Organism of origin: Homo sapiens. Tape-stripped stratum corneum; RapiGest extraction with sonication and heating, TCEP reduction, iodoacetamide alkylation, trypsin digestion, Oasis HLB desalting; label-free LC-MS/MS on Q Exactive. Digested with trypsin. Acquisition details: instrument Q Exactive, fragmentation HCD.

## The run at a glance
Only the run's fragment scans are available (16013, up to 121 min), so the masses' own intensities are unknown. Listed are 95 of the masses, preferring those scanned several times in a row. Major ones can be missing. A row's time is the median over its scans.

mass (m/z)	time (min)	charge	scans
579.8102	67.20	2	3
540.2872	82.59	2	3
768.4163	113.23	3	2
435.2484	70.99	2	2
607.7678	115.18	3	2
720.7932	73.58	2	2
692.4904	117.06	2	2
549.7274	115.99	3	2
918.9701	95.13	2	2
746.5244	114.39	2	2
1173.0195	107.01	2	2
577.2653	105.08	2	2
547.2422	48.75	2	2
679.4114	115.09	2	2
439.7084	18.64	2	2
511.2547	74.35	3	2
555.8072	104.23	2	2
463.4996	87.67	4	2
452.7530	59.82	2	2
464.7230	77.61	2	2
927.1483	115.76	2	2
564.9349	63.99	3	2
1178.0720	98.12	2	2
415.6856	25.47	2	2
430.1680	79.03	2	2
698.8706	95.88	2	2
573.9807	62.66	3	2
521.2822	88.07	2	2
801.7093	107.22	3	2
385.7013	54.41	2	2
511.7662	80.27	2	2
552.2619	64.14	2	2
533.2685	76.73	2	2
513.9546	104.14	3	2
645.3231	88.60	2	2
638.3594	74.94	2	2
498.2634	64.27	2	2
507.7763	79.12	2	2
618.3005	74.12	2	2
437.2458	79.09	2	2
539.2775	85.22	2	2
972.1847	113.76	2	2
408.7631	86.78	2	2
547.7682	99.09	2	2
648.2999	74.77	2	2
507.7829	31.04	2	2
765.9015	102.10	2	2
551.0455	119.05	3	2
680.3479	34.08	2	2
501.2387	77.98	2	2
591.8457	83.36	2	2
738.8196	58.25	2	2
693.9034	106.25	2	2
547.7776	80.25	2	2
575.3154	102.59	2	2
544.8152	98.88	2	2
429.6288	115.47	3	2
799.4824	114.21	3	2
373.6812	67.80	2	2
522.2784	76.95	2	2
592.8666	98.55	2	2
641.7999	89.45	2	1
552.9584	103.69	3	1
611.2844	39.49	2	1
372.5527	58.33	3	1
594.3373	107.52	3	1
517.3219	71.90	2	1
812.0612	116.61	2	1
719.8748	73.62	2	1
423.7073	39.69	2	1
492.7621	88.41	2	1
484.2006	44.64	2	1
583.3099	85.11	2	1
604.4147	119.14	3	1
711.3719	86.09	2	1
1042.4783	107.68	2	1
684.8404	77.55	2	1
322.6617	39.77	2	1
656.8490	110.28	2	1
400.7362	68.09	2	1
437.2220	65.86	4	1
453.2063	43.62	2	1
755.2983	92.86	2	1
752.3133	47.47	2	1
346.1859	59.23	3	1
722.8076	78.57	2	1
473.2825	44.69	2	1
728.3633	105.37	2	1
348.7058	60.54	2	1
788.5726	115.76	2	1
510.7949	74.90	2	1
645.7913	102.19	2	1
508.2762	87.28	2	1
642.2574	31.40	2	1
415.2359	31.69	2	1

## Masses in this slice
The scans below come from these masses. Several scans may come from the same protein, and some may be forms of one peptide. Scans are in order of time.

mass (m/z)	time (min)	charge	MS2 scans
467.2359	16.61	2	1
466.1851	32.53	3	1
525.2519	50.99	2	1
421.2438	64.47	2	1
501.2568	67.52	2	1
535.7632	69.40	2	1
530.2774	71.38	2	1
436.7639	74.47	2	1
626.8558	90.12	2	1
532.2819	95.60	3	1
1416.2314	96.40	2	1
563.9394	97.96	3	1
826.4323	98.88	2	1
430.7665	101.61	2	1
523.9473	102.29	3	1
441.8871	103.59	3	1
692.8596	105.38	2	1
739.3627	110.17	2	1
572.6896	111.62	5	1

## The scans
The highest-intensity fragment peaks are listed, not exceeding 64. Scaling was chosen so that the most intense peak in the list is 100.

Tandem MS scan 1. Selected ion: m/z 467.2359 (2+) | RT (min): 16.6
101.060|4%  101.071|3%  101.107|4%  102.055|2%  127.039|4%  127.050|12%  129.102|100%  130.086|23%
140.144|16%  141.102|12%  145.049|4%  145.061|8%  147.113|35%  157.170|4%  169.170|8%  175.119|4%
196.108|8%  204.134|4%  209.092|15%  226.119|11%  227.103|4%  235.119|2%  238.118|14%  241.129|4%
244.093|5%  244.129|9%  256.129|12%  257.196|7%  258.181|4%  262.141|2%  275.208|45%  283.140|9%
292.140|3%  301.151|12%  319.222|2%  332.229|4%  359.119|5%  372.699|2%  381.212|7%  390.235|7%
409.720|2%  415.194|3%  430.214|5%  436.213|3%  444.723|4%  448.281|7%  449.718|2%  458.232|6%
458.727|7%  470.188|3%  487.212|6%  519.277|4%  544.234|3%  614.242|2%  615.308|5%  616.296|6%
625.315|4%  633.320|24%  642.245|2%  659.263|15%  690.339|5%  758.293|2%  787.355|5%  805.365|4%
Assigned peaks:
101.11 → imm K
102.06 → imm E
129.10 → y1-H2O+
130.09 → y1-NH3+
145.06 → a1+
147.11 → y1+
244.09 → int. NE
244.13 → int. DK
257.20 → y2-H2O+
258.18 → y2-NH3+
275.21 → y2+
283.14 → b2-H2O+
301.15 → b2+
359.12 → int. NED
372.70 → y6-NH3++
381.21 → y6++
390.24 → y3+
415.19 → b3+
458.23 → prec-H2O++
458.73 → prec-NH3++
487.21 → int. KNED
519.28 → y4+
544.23 → b4+
615.31 → y5-H2O+
616.30 → y5-NH3+
633.32 → y5+
659.26 → b5+
787.36 → b6+
Best hit: [Carbamidomethyl]-DKNEDKK (65%); or D[Carbamidomethyl]KNEDKK (5%)
Localization is not certain.
From: Protein S100-A7 (S100A7, P31151) (or a close relative), if the peptide is right

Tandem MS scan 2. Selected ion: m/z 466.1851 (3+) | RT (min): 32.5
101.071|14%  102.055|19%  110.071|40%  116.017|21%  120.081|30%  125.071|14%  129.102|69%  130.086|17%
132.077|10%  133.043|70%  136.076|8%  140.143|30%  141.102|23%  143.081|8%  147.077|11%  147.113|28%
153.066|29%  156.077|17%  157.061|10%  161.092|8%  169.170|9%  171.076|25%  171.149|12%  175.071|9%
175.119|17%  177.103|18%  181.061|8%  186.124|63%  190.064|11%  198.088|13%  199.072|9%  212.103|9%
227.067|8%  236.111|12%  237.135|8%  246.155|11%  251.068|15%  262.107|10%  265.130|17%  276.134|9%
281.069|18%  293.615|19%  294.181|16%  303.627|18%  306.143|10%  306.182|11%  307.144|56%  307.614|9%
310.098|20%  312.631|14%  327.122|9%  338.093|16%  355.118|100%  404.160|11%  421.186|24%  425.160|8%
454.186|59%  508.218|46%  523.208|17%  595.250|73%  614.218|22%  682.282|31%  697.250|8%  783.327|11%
Assigned peaks:
110.07 → imm H
129.10 → y1-H2O+
130.09 → y1-NH3+
133.04 → imm C(cam)
147.11 → y1+
190.06 → a1+
307.14 → y2+
307.61 → b4++
327.12 → a2+
355.12 → b2+
404.16 → y3-NH3+
421.19 → y3+
454.19 → b3+
508.22 → y4+
595.25 → y5+
614.22 → b4+
682.28 → y6+
697.25 → b5-H2O+
783.33 → y7+
Best hit: [Carbamidomethyl]-C[Carbamidomethyl]HVC[Carbamidomethyl]TSSSNC[Carbamidomethyl]K (40%); or C[Carbamidomethyl]H[Carbamidomethyl]VC[Carbamidomethyl]TSSSNC[Carbamidomethyl]K (35%)
Localization is not certain.
From: Lymphocyte antigen 6D (LY6D, Q14210), if the peptide is right

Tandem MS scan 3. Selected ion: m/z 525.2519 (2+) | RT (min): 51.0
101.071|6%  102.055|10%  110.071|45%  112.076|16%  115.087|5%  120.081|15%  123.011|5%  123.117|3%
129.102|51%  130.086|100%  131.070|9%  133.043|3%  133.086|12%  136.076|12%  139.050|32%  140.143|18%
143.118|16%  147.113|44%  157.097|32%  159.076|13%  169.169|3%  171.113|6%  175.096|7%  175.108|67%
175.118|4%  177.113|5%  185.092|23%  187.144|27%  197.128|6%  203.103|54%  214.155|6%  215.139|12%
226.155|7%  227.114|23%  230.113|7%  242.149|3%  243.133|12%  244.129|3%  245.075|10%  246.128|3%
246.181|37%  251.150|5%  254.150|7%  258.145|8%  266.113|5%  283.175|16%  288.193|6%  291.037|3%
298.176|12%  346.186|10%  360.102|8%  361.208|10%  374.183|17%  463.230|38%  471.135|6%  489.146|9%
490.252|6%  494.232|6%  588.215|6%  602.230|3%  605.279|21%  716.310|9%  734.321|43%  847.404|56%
Assigned peaks:
102.06 → imm E
129.10 → y1-H2O+
130.09 → y1-NH3+
147.11 → y1+
175.11 → a2+
185.09 → b2-H2O+
187.14 → int. TI-CO
197.13 → int. TI-H2O
203.10 → b2+
215.14 → int. TI
243.13 → int. IE
245.08 → int. ED
246.18 → y2+
288.19 → a3+
298.18 → b3-H2O+
360.10 → int. DED
361.21 → y3+
489.15 → int. EDED
490.25 → y4+
605.28 → y5+
716.31 → y6-H2O+
734.32 → y6+
847.40 → y7+
Best hit: TTIEDEDVK (99%)
From: Calcium/calmodulin-dependent protein kinase type II subunit delta (CAMK2D, Q13557)

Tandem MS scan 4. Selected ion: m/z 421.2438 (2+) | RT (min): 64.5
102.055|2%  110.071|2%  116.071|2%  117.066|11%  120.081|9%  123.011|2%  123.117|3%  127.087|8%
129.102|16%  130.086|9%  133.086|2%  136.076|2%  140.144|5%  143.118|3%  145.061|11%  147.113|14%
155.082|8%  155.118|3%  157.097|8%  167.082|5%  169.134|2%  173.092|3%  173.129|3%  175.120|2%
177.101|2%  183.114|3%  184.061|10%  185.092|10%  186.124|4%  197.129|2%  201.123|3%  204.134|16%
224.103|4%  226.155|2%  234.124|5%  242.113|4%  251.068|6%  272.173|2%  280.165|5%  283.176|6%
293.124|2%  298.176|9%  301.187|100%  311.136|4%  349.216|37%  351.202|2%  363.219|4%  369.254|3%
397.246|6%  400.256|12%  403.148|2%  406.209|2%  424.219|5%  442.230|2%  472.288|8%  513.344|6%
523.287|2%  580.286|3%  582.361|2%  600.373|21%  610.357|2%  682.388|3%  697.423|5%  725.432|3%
Assigned peaks:
117.07 → a2+
127.09 → int. GP-CO
129.10 → y1-H2O+
130.09 → y1-NH3+
145.06 → b2+
147.11 → y1+
155.08 → int. GP
157.10 → int. PS-CO
167.08 → int. PS-H2O
169.13 → int. VP-CO
173.13 → int. SL-CO
183.11 → int. SL-H2O
185.09 → int. PS
186.12 → y2-H2O+
197.13 → int. VP
201.12 → int. SL
204.13 → y2+
224.10 → b3-H2O+
242.11 → b3+
280.17 → int. PSL-H2O
283.18 → y3-H2O+
298.18 → int. PSL
301.19 → y3+
311.14 → b4-H2O+
349.22 → y7++
397.25 → int. PSLV
400.26 → y4+
424.22 → b5-H2O+
442.23 → b5+
513.34 → y5+
523.29 → b6-H2O+
582.36 → y6-H2O+
600.37 → y6+
697.42 → y7+
Best hit: SGPSLVPGK (99%)
From: C-type lectin domain family 4 member K (CD207, Q9UJ71)

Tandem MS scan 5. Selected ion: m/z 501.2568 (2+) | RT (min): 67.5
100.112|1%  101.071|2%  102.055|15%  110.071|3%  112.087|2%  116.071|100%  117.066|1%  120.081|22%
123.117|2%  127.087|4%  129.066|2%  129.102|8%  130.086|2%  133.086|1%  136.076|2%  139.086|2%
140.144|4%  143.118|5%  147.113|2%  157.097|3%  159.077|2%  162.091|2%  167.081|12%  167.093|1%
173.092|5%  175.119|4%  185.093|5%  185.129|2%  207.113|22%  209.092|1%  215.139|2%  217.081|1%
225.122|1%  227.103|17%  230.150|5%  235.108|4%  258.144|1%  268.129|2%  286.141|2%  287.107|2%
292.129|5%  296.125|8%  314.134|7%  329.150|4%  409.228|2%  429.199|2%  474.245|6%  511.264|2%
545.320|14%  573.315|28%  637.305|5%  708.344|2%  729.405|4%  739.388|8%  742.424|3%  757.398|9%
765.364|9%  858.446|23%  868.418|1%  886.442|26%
Assigned peaks:
102.06 → imm E
112.09 → imm R-NH3
116.07 → y1+
136.08 → imm Y
157.10 → int. PS-CO
167.08 → int. PS-H2O
185.09 → int. PS
217.08 → int. SE
227.10 → y2-H2O+
314.13 → y3-H2O+
429.20 → y4+
474.25 → b3+
545.32 → a4+
573.32 → b4+
729.41 → a6+
739.39 → b6-H2O+
757.40 → b6+
858.45 → a7+
886.44 → b7+
Best hit: [Carbamidomethyl]-RPYVPSEP (40%)
From: C-type lectin domain family 4 member K (CD207, Q9UJ71), if the peptide is right

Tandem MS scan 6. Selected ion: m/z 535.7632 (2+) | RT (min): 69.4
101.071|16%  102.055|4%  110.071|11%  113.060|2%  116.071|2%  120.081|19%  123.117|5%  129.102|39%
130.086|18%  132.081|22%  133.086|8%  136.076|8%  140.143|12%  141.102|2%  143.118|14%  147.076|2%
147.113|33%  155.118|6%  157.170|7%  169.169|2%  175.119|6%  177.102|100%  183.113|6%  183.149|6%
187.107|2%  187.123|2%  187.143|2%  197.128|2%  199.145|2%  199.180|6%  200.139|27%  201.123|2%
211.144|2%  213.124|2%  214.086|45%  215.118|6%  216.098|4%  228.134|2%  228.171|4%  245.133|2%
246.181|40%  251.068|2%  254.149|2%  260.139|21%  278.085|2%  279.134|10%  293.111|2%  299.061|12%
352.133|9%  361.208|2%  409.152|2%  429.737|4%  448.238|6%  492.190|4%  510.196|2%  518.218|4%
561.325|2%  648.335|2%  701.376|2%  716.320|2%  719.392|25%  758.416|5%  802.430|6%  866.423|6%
Assigned peaks:
120.08 → imm F
129.10 → y1-H2O+
130.09 → y1-NH3+
147.11 → y1+
177.10 → a1+
183.11 → int. IS-H2O
201.12 → int. IS
228.17 → y2-H2O+
246.18 → y2+
352.13 → b2+
361.21 → y3+
409.15 → b3+
448.24 → y4+
492.19 → b4-H2O+
510.20 → b4+
561.33 → y5+
701.38 → y7-H2O+
719.39 → y7+
802.43 → y8-CH4SO+
866.42 → y8+
Best hit: [Carbamidomethyl]-FM[Oxidation]GTISDVK (90%)
From: C-type lectin domain family 4 member K (CD207, Q9UJ71)

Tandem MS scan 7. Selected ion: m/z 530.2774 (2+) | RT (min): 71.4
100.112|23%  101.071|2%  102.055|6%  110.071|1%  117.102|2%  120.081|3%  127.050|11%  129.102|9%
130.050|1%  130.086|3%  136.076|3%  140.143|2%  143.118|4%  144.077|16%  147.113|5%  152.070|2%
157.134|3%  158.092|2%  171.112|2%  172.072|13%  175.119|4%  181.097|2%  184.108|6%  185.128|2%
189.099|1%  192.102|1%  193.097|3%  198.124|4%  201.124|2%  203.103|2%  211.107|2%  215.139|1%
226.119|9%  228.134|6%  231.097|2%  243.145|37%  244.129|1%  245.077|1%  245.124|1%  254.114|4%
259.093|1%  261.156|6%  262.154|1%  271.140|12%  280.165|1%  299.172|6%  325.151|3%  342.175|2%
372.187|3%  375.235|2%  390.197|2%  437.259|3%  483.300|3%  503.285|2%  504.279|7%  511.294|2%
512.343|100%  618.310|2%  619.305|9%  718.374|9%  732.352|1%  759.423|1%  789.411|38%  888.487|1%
Assigned peaks:
102.06 → imm E
144.08 → a1+
158.09 → y1-NH3+
172.07 → b1+
175.12 → y1+
243.15 → a2+
244.13 → y4-NH3++
245.12 → y2-NH3+
254.11 → b2-NH3+
262.15 → y2+
271.14 → b2+
325.15 → b3-NH3+
342.18 → b3+
375.24 → y3+
504.28 → y4+
619.31 → y5+
718.37 → y6+
789.41 → y7+
888.49 → y8+
Best hit: [Carbamidomethyl]-NVAVDELSR (85%)
From: Ribosyldihydronicotinamide dehydrogenase [quinone] (NQO2, P16083)

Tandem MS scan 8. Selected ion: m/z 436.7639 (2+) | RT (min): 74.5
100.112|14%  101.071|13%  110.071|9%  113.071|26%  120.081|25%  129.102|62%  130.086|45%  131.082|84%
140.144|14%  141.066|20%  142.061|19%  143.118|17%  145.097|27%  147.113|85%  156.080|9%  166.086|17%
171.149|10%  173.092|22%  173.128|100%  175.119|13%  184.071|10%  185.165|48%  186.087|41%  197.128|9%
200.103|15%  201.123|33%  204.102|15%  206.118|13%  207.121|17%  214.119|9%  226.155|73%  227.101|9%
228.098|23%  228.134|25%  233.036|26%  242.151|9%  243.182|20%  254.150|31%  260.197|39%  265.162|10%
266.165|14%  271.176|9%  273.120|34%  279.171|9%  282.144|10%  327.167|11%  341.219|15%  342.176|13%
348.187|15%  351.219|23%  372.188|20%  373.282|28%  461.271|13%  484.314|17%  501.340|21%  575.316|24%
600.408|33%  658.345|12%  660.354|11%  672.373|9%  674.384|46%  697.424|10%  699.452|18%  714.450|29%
Assigned peaks:
101.07 → imm Q
129.10 → y1-H2O+
130.09 → y1-NH3+
131.08 → a1+
147.11 → y1+
260.20 → y2+
273.12 → b2+
341.22 → int. VQL
342.18 → int. NVQ
372.19 → b3+
373.28 → y3+
484.31 → y4-NH3+
501.34 → y4+
600.41 → y5+
697.42 → y6-NH3+
714.45 → y6+
Best hit: [Carbamidomethyl]-TNVQLLK (90%)
From: C-type lectin domain family 4 member K (CD207, Q9UJ71)

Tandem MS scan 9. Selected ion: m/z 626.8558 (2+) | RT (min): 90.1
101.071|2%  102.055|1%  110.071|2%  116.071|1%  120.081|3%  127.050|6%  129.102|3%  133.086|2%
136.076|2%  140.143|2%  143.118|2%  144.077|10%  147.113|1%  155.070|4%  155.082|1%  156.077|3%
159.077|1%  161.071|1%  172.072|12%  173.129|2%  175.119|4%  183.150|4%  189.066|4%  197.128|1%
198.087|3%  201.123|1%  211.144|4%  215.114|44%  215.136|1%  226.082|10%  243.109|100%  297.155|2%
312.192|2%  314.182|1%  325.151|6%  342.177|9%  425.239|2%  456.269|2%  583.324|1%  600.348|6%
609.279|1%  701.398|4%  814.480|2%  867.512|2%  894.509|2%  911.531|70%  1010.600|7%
Assigned peaks:
144.08 → a1+
172.07 → b1+
175.12 → y1+
183.15 → int. PI-CO
197.13 → int. VP
211.14 → int. PI
215.11 → a2+
226.08 → b2-NH3+
243.11 → b2+
312.19 → int. PIT
314.18 → a3+
325.15 → b3-NH3+
342.18 → b3+
456.27 → y8++
583.32 → y5-NH3+
600.35 → y5+
701.40 → y6+
814.48 → y7+
894.51 → y8-NH3+
911.53 → y8+
1010.60 → y9+
Best hit: [Carbamidomethyl]-NAVPITPTLNR (80%)
From: Alpha-S2-casein (CSN1S2, P02663, Bos taurus), a common contaminant, if the peptide is right

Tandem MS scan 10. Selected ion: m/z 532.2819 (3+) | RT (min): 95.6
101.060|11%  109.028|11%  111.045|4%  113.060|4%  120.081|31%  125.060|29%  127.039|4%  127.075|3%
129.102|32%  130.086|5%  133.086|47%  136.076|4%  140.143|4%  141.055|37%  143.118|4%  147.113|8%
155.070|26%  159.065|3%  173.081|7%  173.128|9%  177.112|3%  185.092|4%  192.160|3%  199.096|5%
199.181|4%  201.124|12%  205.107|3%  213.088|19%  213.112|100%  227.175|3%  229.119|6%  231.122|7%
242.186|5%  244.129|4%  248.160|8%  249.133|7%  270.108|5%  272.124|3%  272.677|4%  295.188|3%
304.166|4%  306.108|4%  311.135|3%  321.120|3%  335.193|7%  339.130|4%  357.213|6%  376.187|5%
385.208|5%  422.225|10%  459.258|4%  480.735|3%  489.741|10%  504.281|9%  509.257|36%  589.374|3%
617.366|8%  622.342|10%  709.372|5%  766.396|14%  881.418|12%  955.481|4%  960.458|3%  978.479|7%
Assigned peaks:
120.08 → imm F
129.10 → y1-H2O+
130.09 → y1-NH3+
147.11 → y1+
242.19 → b2+
248.16 → y2+
270.11 → int. PDG
335.19 → y3+
357.21 → b3+
376.19 → int. DLF
422.23 → y4+
480.74 → y10-H2O++
489.74 → y10++
504.28 → int. KDLF
509.26 → y5+
589.37 → a5+
617.37 → b5+
622.34 → y6+
709.37 → y7+
766.40 → y8+
881.42 → y9+
955.48 → b9-H2O+
960.46 → y10-H2O+
978.48 → y10+
Best hit: IKDLFPDGSISSSTK (98%)
From: Serpin B13 (SERPINB13, Q9UIV8)

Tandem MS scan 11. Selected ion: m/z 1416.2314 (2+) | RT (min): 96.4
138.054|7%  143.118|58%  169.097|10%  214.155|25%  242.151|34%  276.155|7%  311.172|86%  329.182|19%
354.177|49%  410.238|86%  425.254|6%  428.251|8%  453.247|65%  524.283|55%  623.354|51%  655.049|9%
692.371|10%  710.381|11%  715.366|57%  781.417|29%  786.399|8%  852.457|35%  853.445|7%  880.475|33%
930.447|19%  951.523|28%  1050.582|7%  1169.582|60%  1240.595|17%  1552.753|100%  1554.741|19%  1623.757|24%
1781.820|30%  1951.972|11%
Assigned peaks:
143.12 → a1+
169.10 → int. PA
214.16 → a2+
242.15 → b2+
276.16 → y2+
311.17 → b3-H2O+
329.18 → b3+
354.18 → int. PAGGA
410.24 → b4-H2O+
428.25 → b4+
453.25 → int. PAGGAV
692.37 → b8-H2O+
710.38 → b8+
715.37 → y7+
781.42 → b9+
786.40 → y8+
880.48 → b10+
930.45 → y10+
951.52 → b11+
1050.58 → b12+
1169.58 → y13+
1240.60 → y14+
1552.75 → y18+
1951.97 → y23+
Best hit: [Carbamidomethyl]-LASVPAGGAVAVSAAPGSAAPAAGSAPAAAEEK (40%)
From: Large ribosomal subunit protein P2 (RPLP2, P05387), if the peptide is right

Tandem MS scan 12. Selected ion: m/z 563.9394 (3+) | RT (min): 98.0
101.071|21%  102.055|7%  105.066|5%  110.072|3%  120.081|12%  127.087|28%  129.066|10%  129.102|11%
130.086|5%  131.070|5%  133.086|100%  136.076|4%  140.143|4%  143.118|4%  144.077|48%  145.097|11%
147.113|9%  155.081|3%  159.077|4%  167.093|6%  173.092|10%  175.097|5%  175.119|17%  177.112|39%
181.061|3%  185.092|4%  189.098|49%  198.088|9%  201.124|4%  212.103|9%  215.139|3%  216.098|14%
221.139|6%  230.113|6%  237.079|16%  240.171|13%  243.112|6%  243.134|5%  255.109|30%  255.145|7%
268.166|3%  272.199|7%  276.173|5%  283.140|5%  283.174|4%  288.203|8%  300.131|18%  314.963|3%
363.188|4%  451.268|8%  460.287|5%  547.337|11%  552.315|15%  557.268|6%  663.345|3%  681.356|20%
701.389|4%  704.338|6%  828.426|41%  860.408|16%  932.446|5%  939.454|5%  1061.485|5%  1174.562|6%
Assigned peaks:
101.07 → a2+
102.06 → imm E
110.07 → imm H
120.08 → imm F
129.07 → b2+
129.10 → y1-H2O+
130.09 → y1-NH3+
147.11 → y1+
173.09 → y3-H2O++
212.10 → b3-H2O+
230.11 → b3+
283.14 → b4-H2O+
363.19 → y3+
557.27 → y4+
704.34 → y5+
932.45 → y7+
1061.49 → y8+
Best hit: GATASQLEEVFH[Carbamidomethyl]SEK (40%)
From: Serpin B13 (SERPINB13, Q9UIV8), if the peptide is right

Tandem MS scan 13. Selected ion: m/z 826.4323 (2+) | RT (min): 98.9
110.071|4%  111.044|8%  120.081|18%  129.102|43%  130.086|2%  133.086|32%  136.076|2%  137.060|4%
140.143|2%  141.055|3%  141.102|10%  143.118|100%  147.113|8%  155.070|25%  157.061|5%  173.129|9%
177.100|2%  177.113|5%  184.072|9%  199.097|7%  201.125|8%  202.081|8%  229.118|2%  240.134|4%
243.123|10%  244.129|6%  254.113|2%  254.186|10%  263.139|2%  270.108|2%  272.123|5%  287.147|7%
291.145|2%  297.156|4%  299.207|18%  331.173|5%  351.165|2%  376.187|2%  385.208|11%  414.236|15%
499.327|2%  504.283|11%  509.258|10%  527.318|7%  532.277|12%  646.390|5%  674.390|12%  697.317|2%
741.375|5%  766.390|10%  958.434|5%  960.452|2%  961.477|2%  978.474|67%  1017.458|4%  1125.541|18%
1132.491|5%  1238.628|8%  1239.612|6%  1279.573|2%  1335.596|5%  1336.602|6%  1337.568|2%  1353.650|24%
Against scan 10, the neutral mass is about 57.03 Da heavier. The peaks in common include scan 10's y1+, y5+, y8+ and y10+. Shifted by that mass: scan 10's b2+ to 299.21, b3+ to 414.24, b5+ to 674.39.
Assigned peaks:
120.08 → imm F
129.10 → y1-H2O+
130.09 → y1-NH3+
143.12 → a1+
147.11 → y1+
173.13 → int. SI-CO
201.13 → int. SI
229.12 → int. DL
244.13 → int. KD
270.11 → int. PDG
299.21 → b2+
376.19 → int. DLF
414.24 → b3+
499.33 → a4+
504.28 → int. KDLF
509.26 → y5+
527.32 → b4+
646.39 → a5+
674.39 → b5+
741.38 → y14++
766.39 → y8+
960.45 → y10-H2O+
978.47 → y10+
1125.54 → y11+
1238.63 → y12+
1353.65 → y13+
Best hit: [Carbamidomethyl]-IKDLFPDGSISSSTK (85%)
From: Serpin B13 (SERPINB13, Q9UIV8)

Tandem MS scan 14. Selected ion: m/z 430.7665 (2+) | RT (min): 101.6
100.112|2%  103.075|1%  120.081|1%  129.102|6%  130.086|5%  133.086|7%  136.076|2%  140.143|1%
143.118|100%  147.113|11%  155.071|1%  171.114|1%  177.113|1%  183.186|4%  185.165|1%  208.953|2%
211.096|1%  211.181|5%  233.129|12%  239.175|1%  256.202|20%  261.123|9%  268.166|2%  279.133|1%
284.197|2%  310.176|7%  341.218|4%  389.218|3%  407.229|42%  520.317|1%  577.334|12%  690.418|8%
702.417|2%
Assigned peaks:
129.10 → y1-H2O+
130.09 → y1-NH3+
136.08 → imm Y
143.12 → a1+
147.11 → y1+
171.11 → b1+
233.13 → int. PY-CO
256.20 → a2+
261.12 → int. PY
268.17 → int. GIP
284.20 → b2+
310.18 → y2+
341.22 → b3+
389.22 → y3-H2O+
407.23 → y3+
520.32 → y4+
577.33 → y5+
690.42 → y6+
Best hit: [Carbamidomethyl]-ILGIPYK (90%)
From: Serpin B13 (SERPINB13, Q9UIV8)

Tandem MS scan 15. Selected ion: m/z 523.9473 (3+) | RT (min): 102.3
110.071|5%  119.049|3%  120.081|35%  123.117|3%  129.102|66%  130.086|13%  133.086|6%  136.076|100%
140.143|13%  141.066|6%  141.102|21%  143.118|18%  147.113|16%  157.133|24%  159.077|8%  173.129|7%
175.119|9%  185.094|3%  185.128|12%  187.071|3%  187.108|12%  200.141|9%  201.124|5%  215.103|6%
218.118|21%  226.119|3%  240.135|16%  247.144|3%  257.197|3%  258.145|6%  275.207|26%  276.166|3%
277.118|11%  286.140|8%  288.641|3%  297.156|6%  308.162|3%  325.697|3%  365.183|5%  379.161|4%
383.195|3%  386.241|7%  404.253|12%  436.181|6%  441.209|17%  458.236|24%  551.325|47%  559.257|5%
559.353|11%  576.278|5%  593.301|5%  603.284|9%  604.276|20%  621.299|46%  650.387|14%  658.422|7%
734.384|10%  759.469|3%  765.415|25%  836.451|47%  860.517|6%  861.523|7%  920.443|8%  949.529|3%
Assigned peaks:
120.08 → imm F
129.10 → y1-H2O+
130.09 → y1-NH3+
136.08 → imm Y
141.07 → int. GT-H2O
147.11 → y1+
157.13 → int. LA-CO
159.08 → int. GT
185.13 → int. LA
187.07 → int. AD
187.11 → int. DV-CO
215.10 → int. DV
226.12 → b2-NH3+
240.14 → int. EK-H2O
247.14 → int. VF
257.20 → y2-H2O+
258.15 → int. EK
275.21 → y2+
276.17 → y4++
277.12 → int. FE
286.14 → int. ADV
325.70 → y5++
379.16 → int. TNY
386.24 → y3-H2O+
404.25 → y3+
436.18 → int. GTNY
441.21 → b4-NH3+
458.24 → b4+
593.30 → a5+
603.28 → b5-H2O+
604.28 → b5-NH3+
621.30 → b5+
650.39 → y5+
734.38 → b6+
765.42 → y6+
836.45 → y7+
920.44 → b8+
949.53 → y8+
Best hit: [Carbamidomethyl]-KGTNYLADVFEKK (70%)
From: Protein S100-A7 (S100A7, P31151), if the peptide is right

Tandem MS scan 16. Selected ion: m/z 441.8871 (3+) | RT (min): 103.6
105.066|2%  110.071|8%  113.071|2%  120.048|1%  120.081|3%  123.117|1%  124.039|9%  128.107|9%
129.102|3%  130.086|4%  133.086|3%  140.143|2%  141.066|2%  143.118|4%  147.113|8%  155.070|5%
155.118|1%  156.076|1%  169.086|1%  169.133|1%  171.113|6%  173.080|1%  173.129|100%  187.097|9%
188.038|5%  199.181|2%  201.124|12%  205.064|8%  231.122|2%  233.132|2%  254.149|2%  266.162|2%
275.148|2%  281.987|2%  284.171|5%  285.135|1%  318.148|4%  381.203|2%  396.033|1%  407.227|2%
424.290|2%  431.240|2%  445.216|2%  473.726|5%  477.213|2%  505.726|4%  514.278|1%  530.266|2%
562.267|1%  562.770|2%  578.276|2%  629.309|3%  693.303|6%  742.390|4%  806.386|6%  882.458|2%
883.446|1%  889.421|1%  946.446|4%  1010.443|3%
Assigned peaks:
110.07 → imm H
120.08 → imm F
129.10 → y1-H2O+
130.09 → y1-NH3+
143.12 → int. IG-CO
147.11 → y1+
171.11 → int. IG
173.13 → a2+
201.12 → b2+
205.06 → int. GM[Oxidation]
266.16 → y2-H2O+
284.17 → y2+
285.14 → int. FH
318.15 → int. IGM[Oxidation]
431.24 → y3+
445.22 → y7-CH4SO++
473.73 → y8-CH4SO++
477.21 → y7++
505.73 → y8++
514.28 → y4-CH4SO+
530.27 → y9-CH4SO++
562.27 → y9++
562.77 → y9++ iso1
578.28 → y4+
629.31 → y5-CH4SO+
693.30 → y5+
742.39 → y6-CH4SO+
806.39 → y6+
889.42 → y7-CH4SO+
946.45 → y8-CH4SO+
1010.44 → y8+
Best hit: SIIGM[Oxidation]IDM[Oxidation]FHK (99%)
From: Protein S100-A7 (S100A7, P31151) (or a close relative)

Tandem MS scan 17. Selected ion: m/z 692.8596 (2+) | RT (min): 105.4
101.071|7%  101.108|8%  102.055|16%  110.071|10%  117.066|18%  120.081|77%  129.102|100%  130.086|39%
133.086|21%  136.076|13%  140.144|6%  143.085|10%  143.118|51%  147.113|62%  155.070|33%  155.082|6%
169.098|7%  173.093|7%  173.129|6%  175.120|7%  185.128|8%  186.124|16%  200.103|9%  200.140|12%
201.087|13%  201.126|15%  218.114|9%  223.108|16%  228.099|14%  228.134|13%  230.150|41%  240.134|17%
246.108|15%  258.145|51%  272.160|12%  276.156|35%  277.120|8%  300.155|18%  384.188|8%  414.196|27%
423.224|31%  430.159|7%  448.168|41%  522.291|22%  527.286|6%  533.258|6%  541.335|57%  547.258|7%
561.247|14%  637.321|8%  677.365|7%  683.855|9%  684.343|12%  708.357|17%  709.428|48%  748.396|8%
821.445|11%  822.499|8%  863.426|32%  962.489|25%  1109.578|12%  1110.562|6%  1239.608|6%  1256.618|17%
Assigned peaks:
101.11 → a1+
102.06 → imm E
120.08 → imm F
129.10 → y1-H2O+
130.09 → y1-NH3+
136.08 → imm Y
147.11 → y1+
169.10 → b2-NH3+
185.13 → int. LA
186.12 → b2+
258.15 → y2-H2O+
276.16 → y2+
277.12 → int. FE
300.16 → int. LAD
384.19 → b4-NH3+
423.22 → y3+
522.29 → y4+
637.32 → y5+
677.37 → b6+
683.86 → prec-H2O++
684.34 → prec-NH3++
708.36 → y6+
748.40 → b7+
821.45 → y7+
863.43 → b8+
962.49 → b9+
1256.62 → y11+
Best hit: KGTNYLADVFEK (99%)
From: Protein S100-A7 (S100A7, P31151)

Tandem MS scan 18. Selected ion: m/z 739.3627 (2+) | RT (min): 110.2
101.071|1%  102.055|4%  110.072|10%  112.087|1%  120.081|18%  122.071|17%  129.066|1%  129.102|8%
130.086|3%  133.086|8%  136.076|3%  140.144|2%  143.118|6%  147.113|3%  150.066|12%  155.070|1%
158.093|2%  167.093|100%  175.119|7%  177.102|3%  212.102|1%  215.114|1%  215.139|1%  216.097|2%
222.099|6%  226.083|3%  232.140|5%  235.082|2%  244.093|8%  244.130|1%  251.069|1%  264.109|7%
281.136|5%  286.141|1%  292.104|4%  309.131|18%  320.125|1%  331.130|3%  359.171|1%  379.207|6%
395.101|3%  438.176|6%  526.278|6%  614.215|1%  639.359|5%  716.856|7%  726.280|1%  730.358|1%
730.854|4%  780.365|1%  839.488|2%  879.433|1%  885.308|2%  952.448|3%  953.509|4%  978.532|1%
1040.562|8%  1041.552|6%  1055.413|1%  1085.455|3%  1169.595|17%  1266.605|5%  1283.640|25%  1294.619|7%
Assigned peaks:
102.06 → imm E
110.07 → imm H
112.09 → imm R-NH3
120.08 → imm F
158.09 → y1-NH3+
167.09 → a1+
175.12 → y1+
215.11 → y2-NH3+
216.10 → int. NE-CO
226.08 → int. NE-H2O
232.14 → y2+
244.09 → int. NE
281.14 → a2+
292.10 → b2-NH3+
309.13 → b2+
379.21 → y3+
438.18 → b3+
526.28 → y4+
639.36 → y5+
726.28 → b6+
730.36 → prec-H2O++
730.85 → prec-NH3++
952.45 → b8+
1040.56 → y9+
1169.60 → y10+
1266.61 → y11-NH3+
1283.64 → y11+
Best hit: [Carbamidomethyl]-HNESNSILFFGR (55%); or H[Carbamidomethyl]NESNSILFFGR (35%)
Localization is not certain.
From: Serpin B13 (SERPINB13, Q9UIV8)

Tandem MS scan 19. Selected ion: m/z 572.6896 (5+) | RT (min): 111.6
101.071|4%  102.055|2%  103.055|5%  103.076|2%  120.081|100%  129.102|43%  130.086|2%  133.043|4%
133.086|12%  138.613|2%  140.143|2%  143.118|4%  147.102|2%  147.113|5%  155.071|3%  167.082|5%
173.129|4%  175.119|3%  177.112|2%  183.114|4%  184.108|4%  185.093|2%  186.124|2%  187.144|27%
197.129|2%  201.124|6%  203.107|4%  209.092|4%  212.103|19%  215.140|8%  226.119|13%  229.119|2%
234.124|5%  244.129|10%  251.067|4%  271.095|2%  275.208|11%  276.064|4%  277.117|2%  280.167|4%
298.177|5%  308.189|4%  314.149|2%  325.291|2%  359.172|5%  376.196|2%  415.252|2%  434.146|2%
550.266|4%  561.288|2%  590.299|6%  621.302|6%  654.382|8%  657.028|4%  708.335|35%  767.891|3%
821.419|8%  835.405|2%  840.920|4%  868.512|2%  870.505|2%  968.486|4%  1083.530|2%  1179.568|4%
Assigned peaks:
102.06 → imm E
120.08 → imm F
129.10 → y1-H2O+
130.09 → y1-NH3+
133.04 → imm C(cam)
147.11 → y1+
167.08 → int. PS-H2O
173.13 → int. SL-CO
177.11 → b3-H2O++
183.11 → int. SL-H2O
184.11 → int. PN-CO
185.09 → int. PS
201.12 → int. SL
212.10 → int. PN
215.14 → a2+
244.13 → int. DK
275.21 → y2+
276.06 → int. C[Carbamidomethyl]D
280.17 → int. PSL-H2O
298.18 → int. PSL
359.17 → int. FPN
415.25 → int. SLLT
550.27 → y4+
590.30 → y10++
621.30 → y5+
708.34 → y6+
821.42 → y7+
968.49 → y8+
Best hit: IEKPSLLTM[Oxidation]MKEN[Deamidated]FPNFLSAC[Carbamidomethyl]DKK selected as M+1 (80%)
From: Protein S100-A7 (S100A7, P31151) (or a close relative), if the peptide is right

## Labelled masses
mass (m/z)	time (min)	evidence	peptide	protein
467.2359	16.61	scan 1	[Carbamidomethyl]-DKNEDKK (uncertain)	S100A7 (or a close relative), if the peptide is right
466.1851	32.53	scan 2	[Carbamidomethyl]-C[Carbamidomethyl]HVC[Carbamidomethyl]TSSSNC[Carbamidomethyl]K (only a guess)	LY6D, if the peptide is right
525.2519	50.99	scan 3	TTIEDEDVK	CAMK2D
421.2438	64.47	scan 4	SGPSLVPGK	CD207
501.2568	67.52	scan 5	[Carbamidomethyl]-RPYVPSEP (only a guess)	CD207, if the peptide is right
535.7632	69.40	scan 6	[Carbamidomethyl]-FM[Oxidation]GTISDVK	CD207
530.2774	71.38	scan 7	[Carbamidomethyl]-NVAVDELSR	NQO2
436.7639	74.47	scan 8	[Carbamidomethyl]-TNVQLLK	CD207
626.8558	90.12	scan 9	[Carbamidomethyl]-NAVPITPTLNR (uncertain)	CSN1S2 of Bos taurus, a contaminant, if the peptide is right
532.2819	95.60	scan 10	IKDLFPDGSISSSTK	SERPINB13
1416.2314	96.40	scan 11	[Carbamidomethyl]-LASVPAGGAVAVSAAPGSAAPAAGSAPAAAEEK (only a guess)	RPLP2, if the peptide is right
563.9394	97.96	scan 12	GATASQLEEVFH[Carbamidomethyl]SEK (only a guess)	SERPINB13, if the peptide is right
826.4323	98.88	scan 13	[Carbamidomethyl]-IKDLFPDGSISSSTK	SERPINB13
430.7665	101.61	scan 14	[Carbamidomethyl]-ILGIPYK	SERPINB13
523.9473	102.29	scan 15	[Carbamidomethyl]-KGTNYLADVFEKK (uncertain)	S100A7, if the peptide is right
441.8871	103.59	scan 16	SIIGM[Oxidation]IDM[Oxidation]FHK	S100A7 (or a close relative)
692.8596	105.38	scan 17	KGTNYLADVFEK	S100A7
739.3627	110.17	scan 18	[Carbamidomethyl]-HNESNSILFFGR (site uncertain)	SERPINB13
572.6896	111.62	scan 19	IEKPSLLTM[Oxidation]MKEN[Deamidated]FPNFLSAC[Carbamidomethyl]DKK selected as M+1 (uncertain)	S100A7 (or a close relative), if the peptide is right

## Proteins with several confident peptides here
- Scans 4, 6 and 8: 3 peptides of C-type lectin domain family 4 member K (CD207, Q9UJ71). These scans cover residues 30-38 and 67-82 of its 328 residues. Scan 5 may belong here too.
- Scans 10, 13, 14 and 18: 3 peptides of Serpin B13 (SERPINB13, Q9UIV8). These scans cover residues 160-174, 232-238 and 376-387 of its 391 residues. Scan 12 may belong here too.
- Scans 16 and 17: 2 peptides of Protein S100-A7 (S100A7, P31151). These scans cover residues 9-19 and 50-61 of its 101 residues. 1 of the peptides could also come from a close relative. Scans 1, 15 and 19 may belong here too.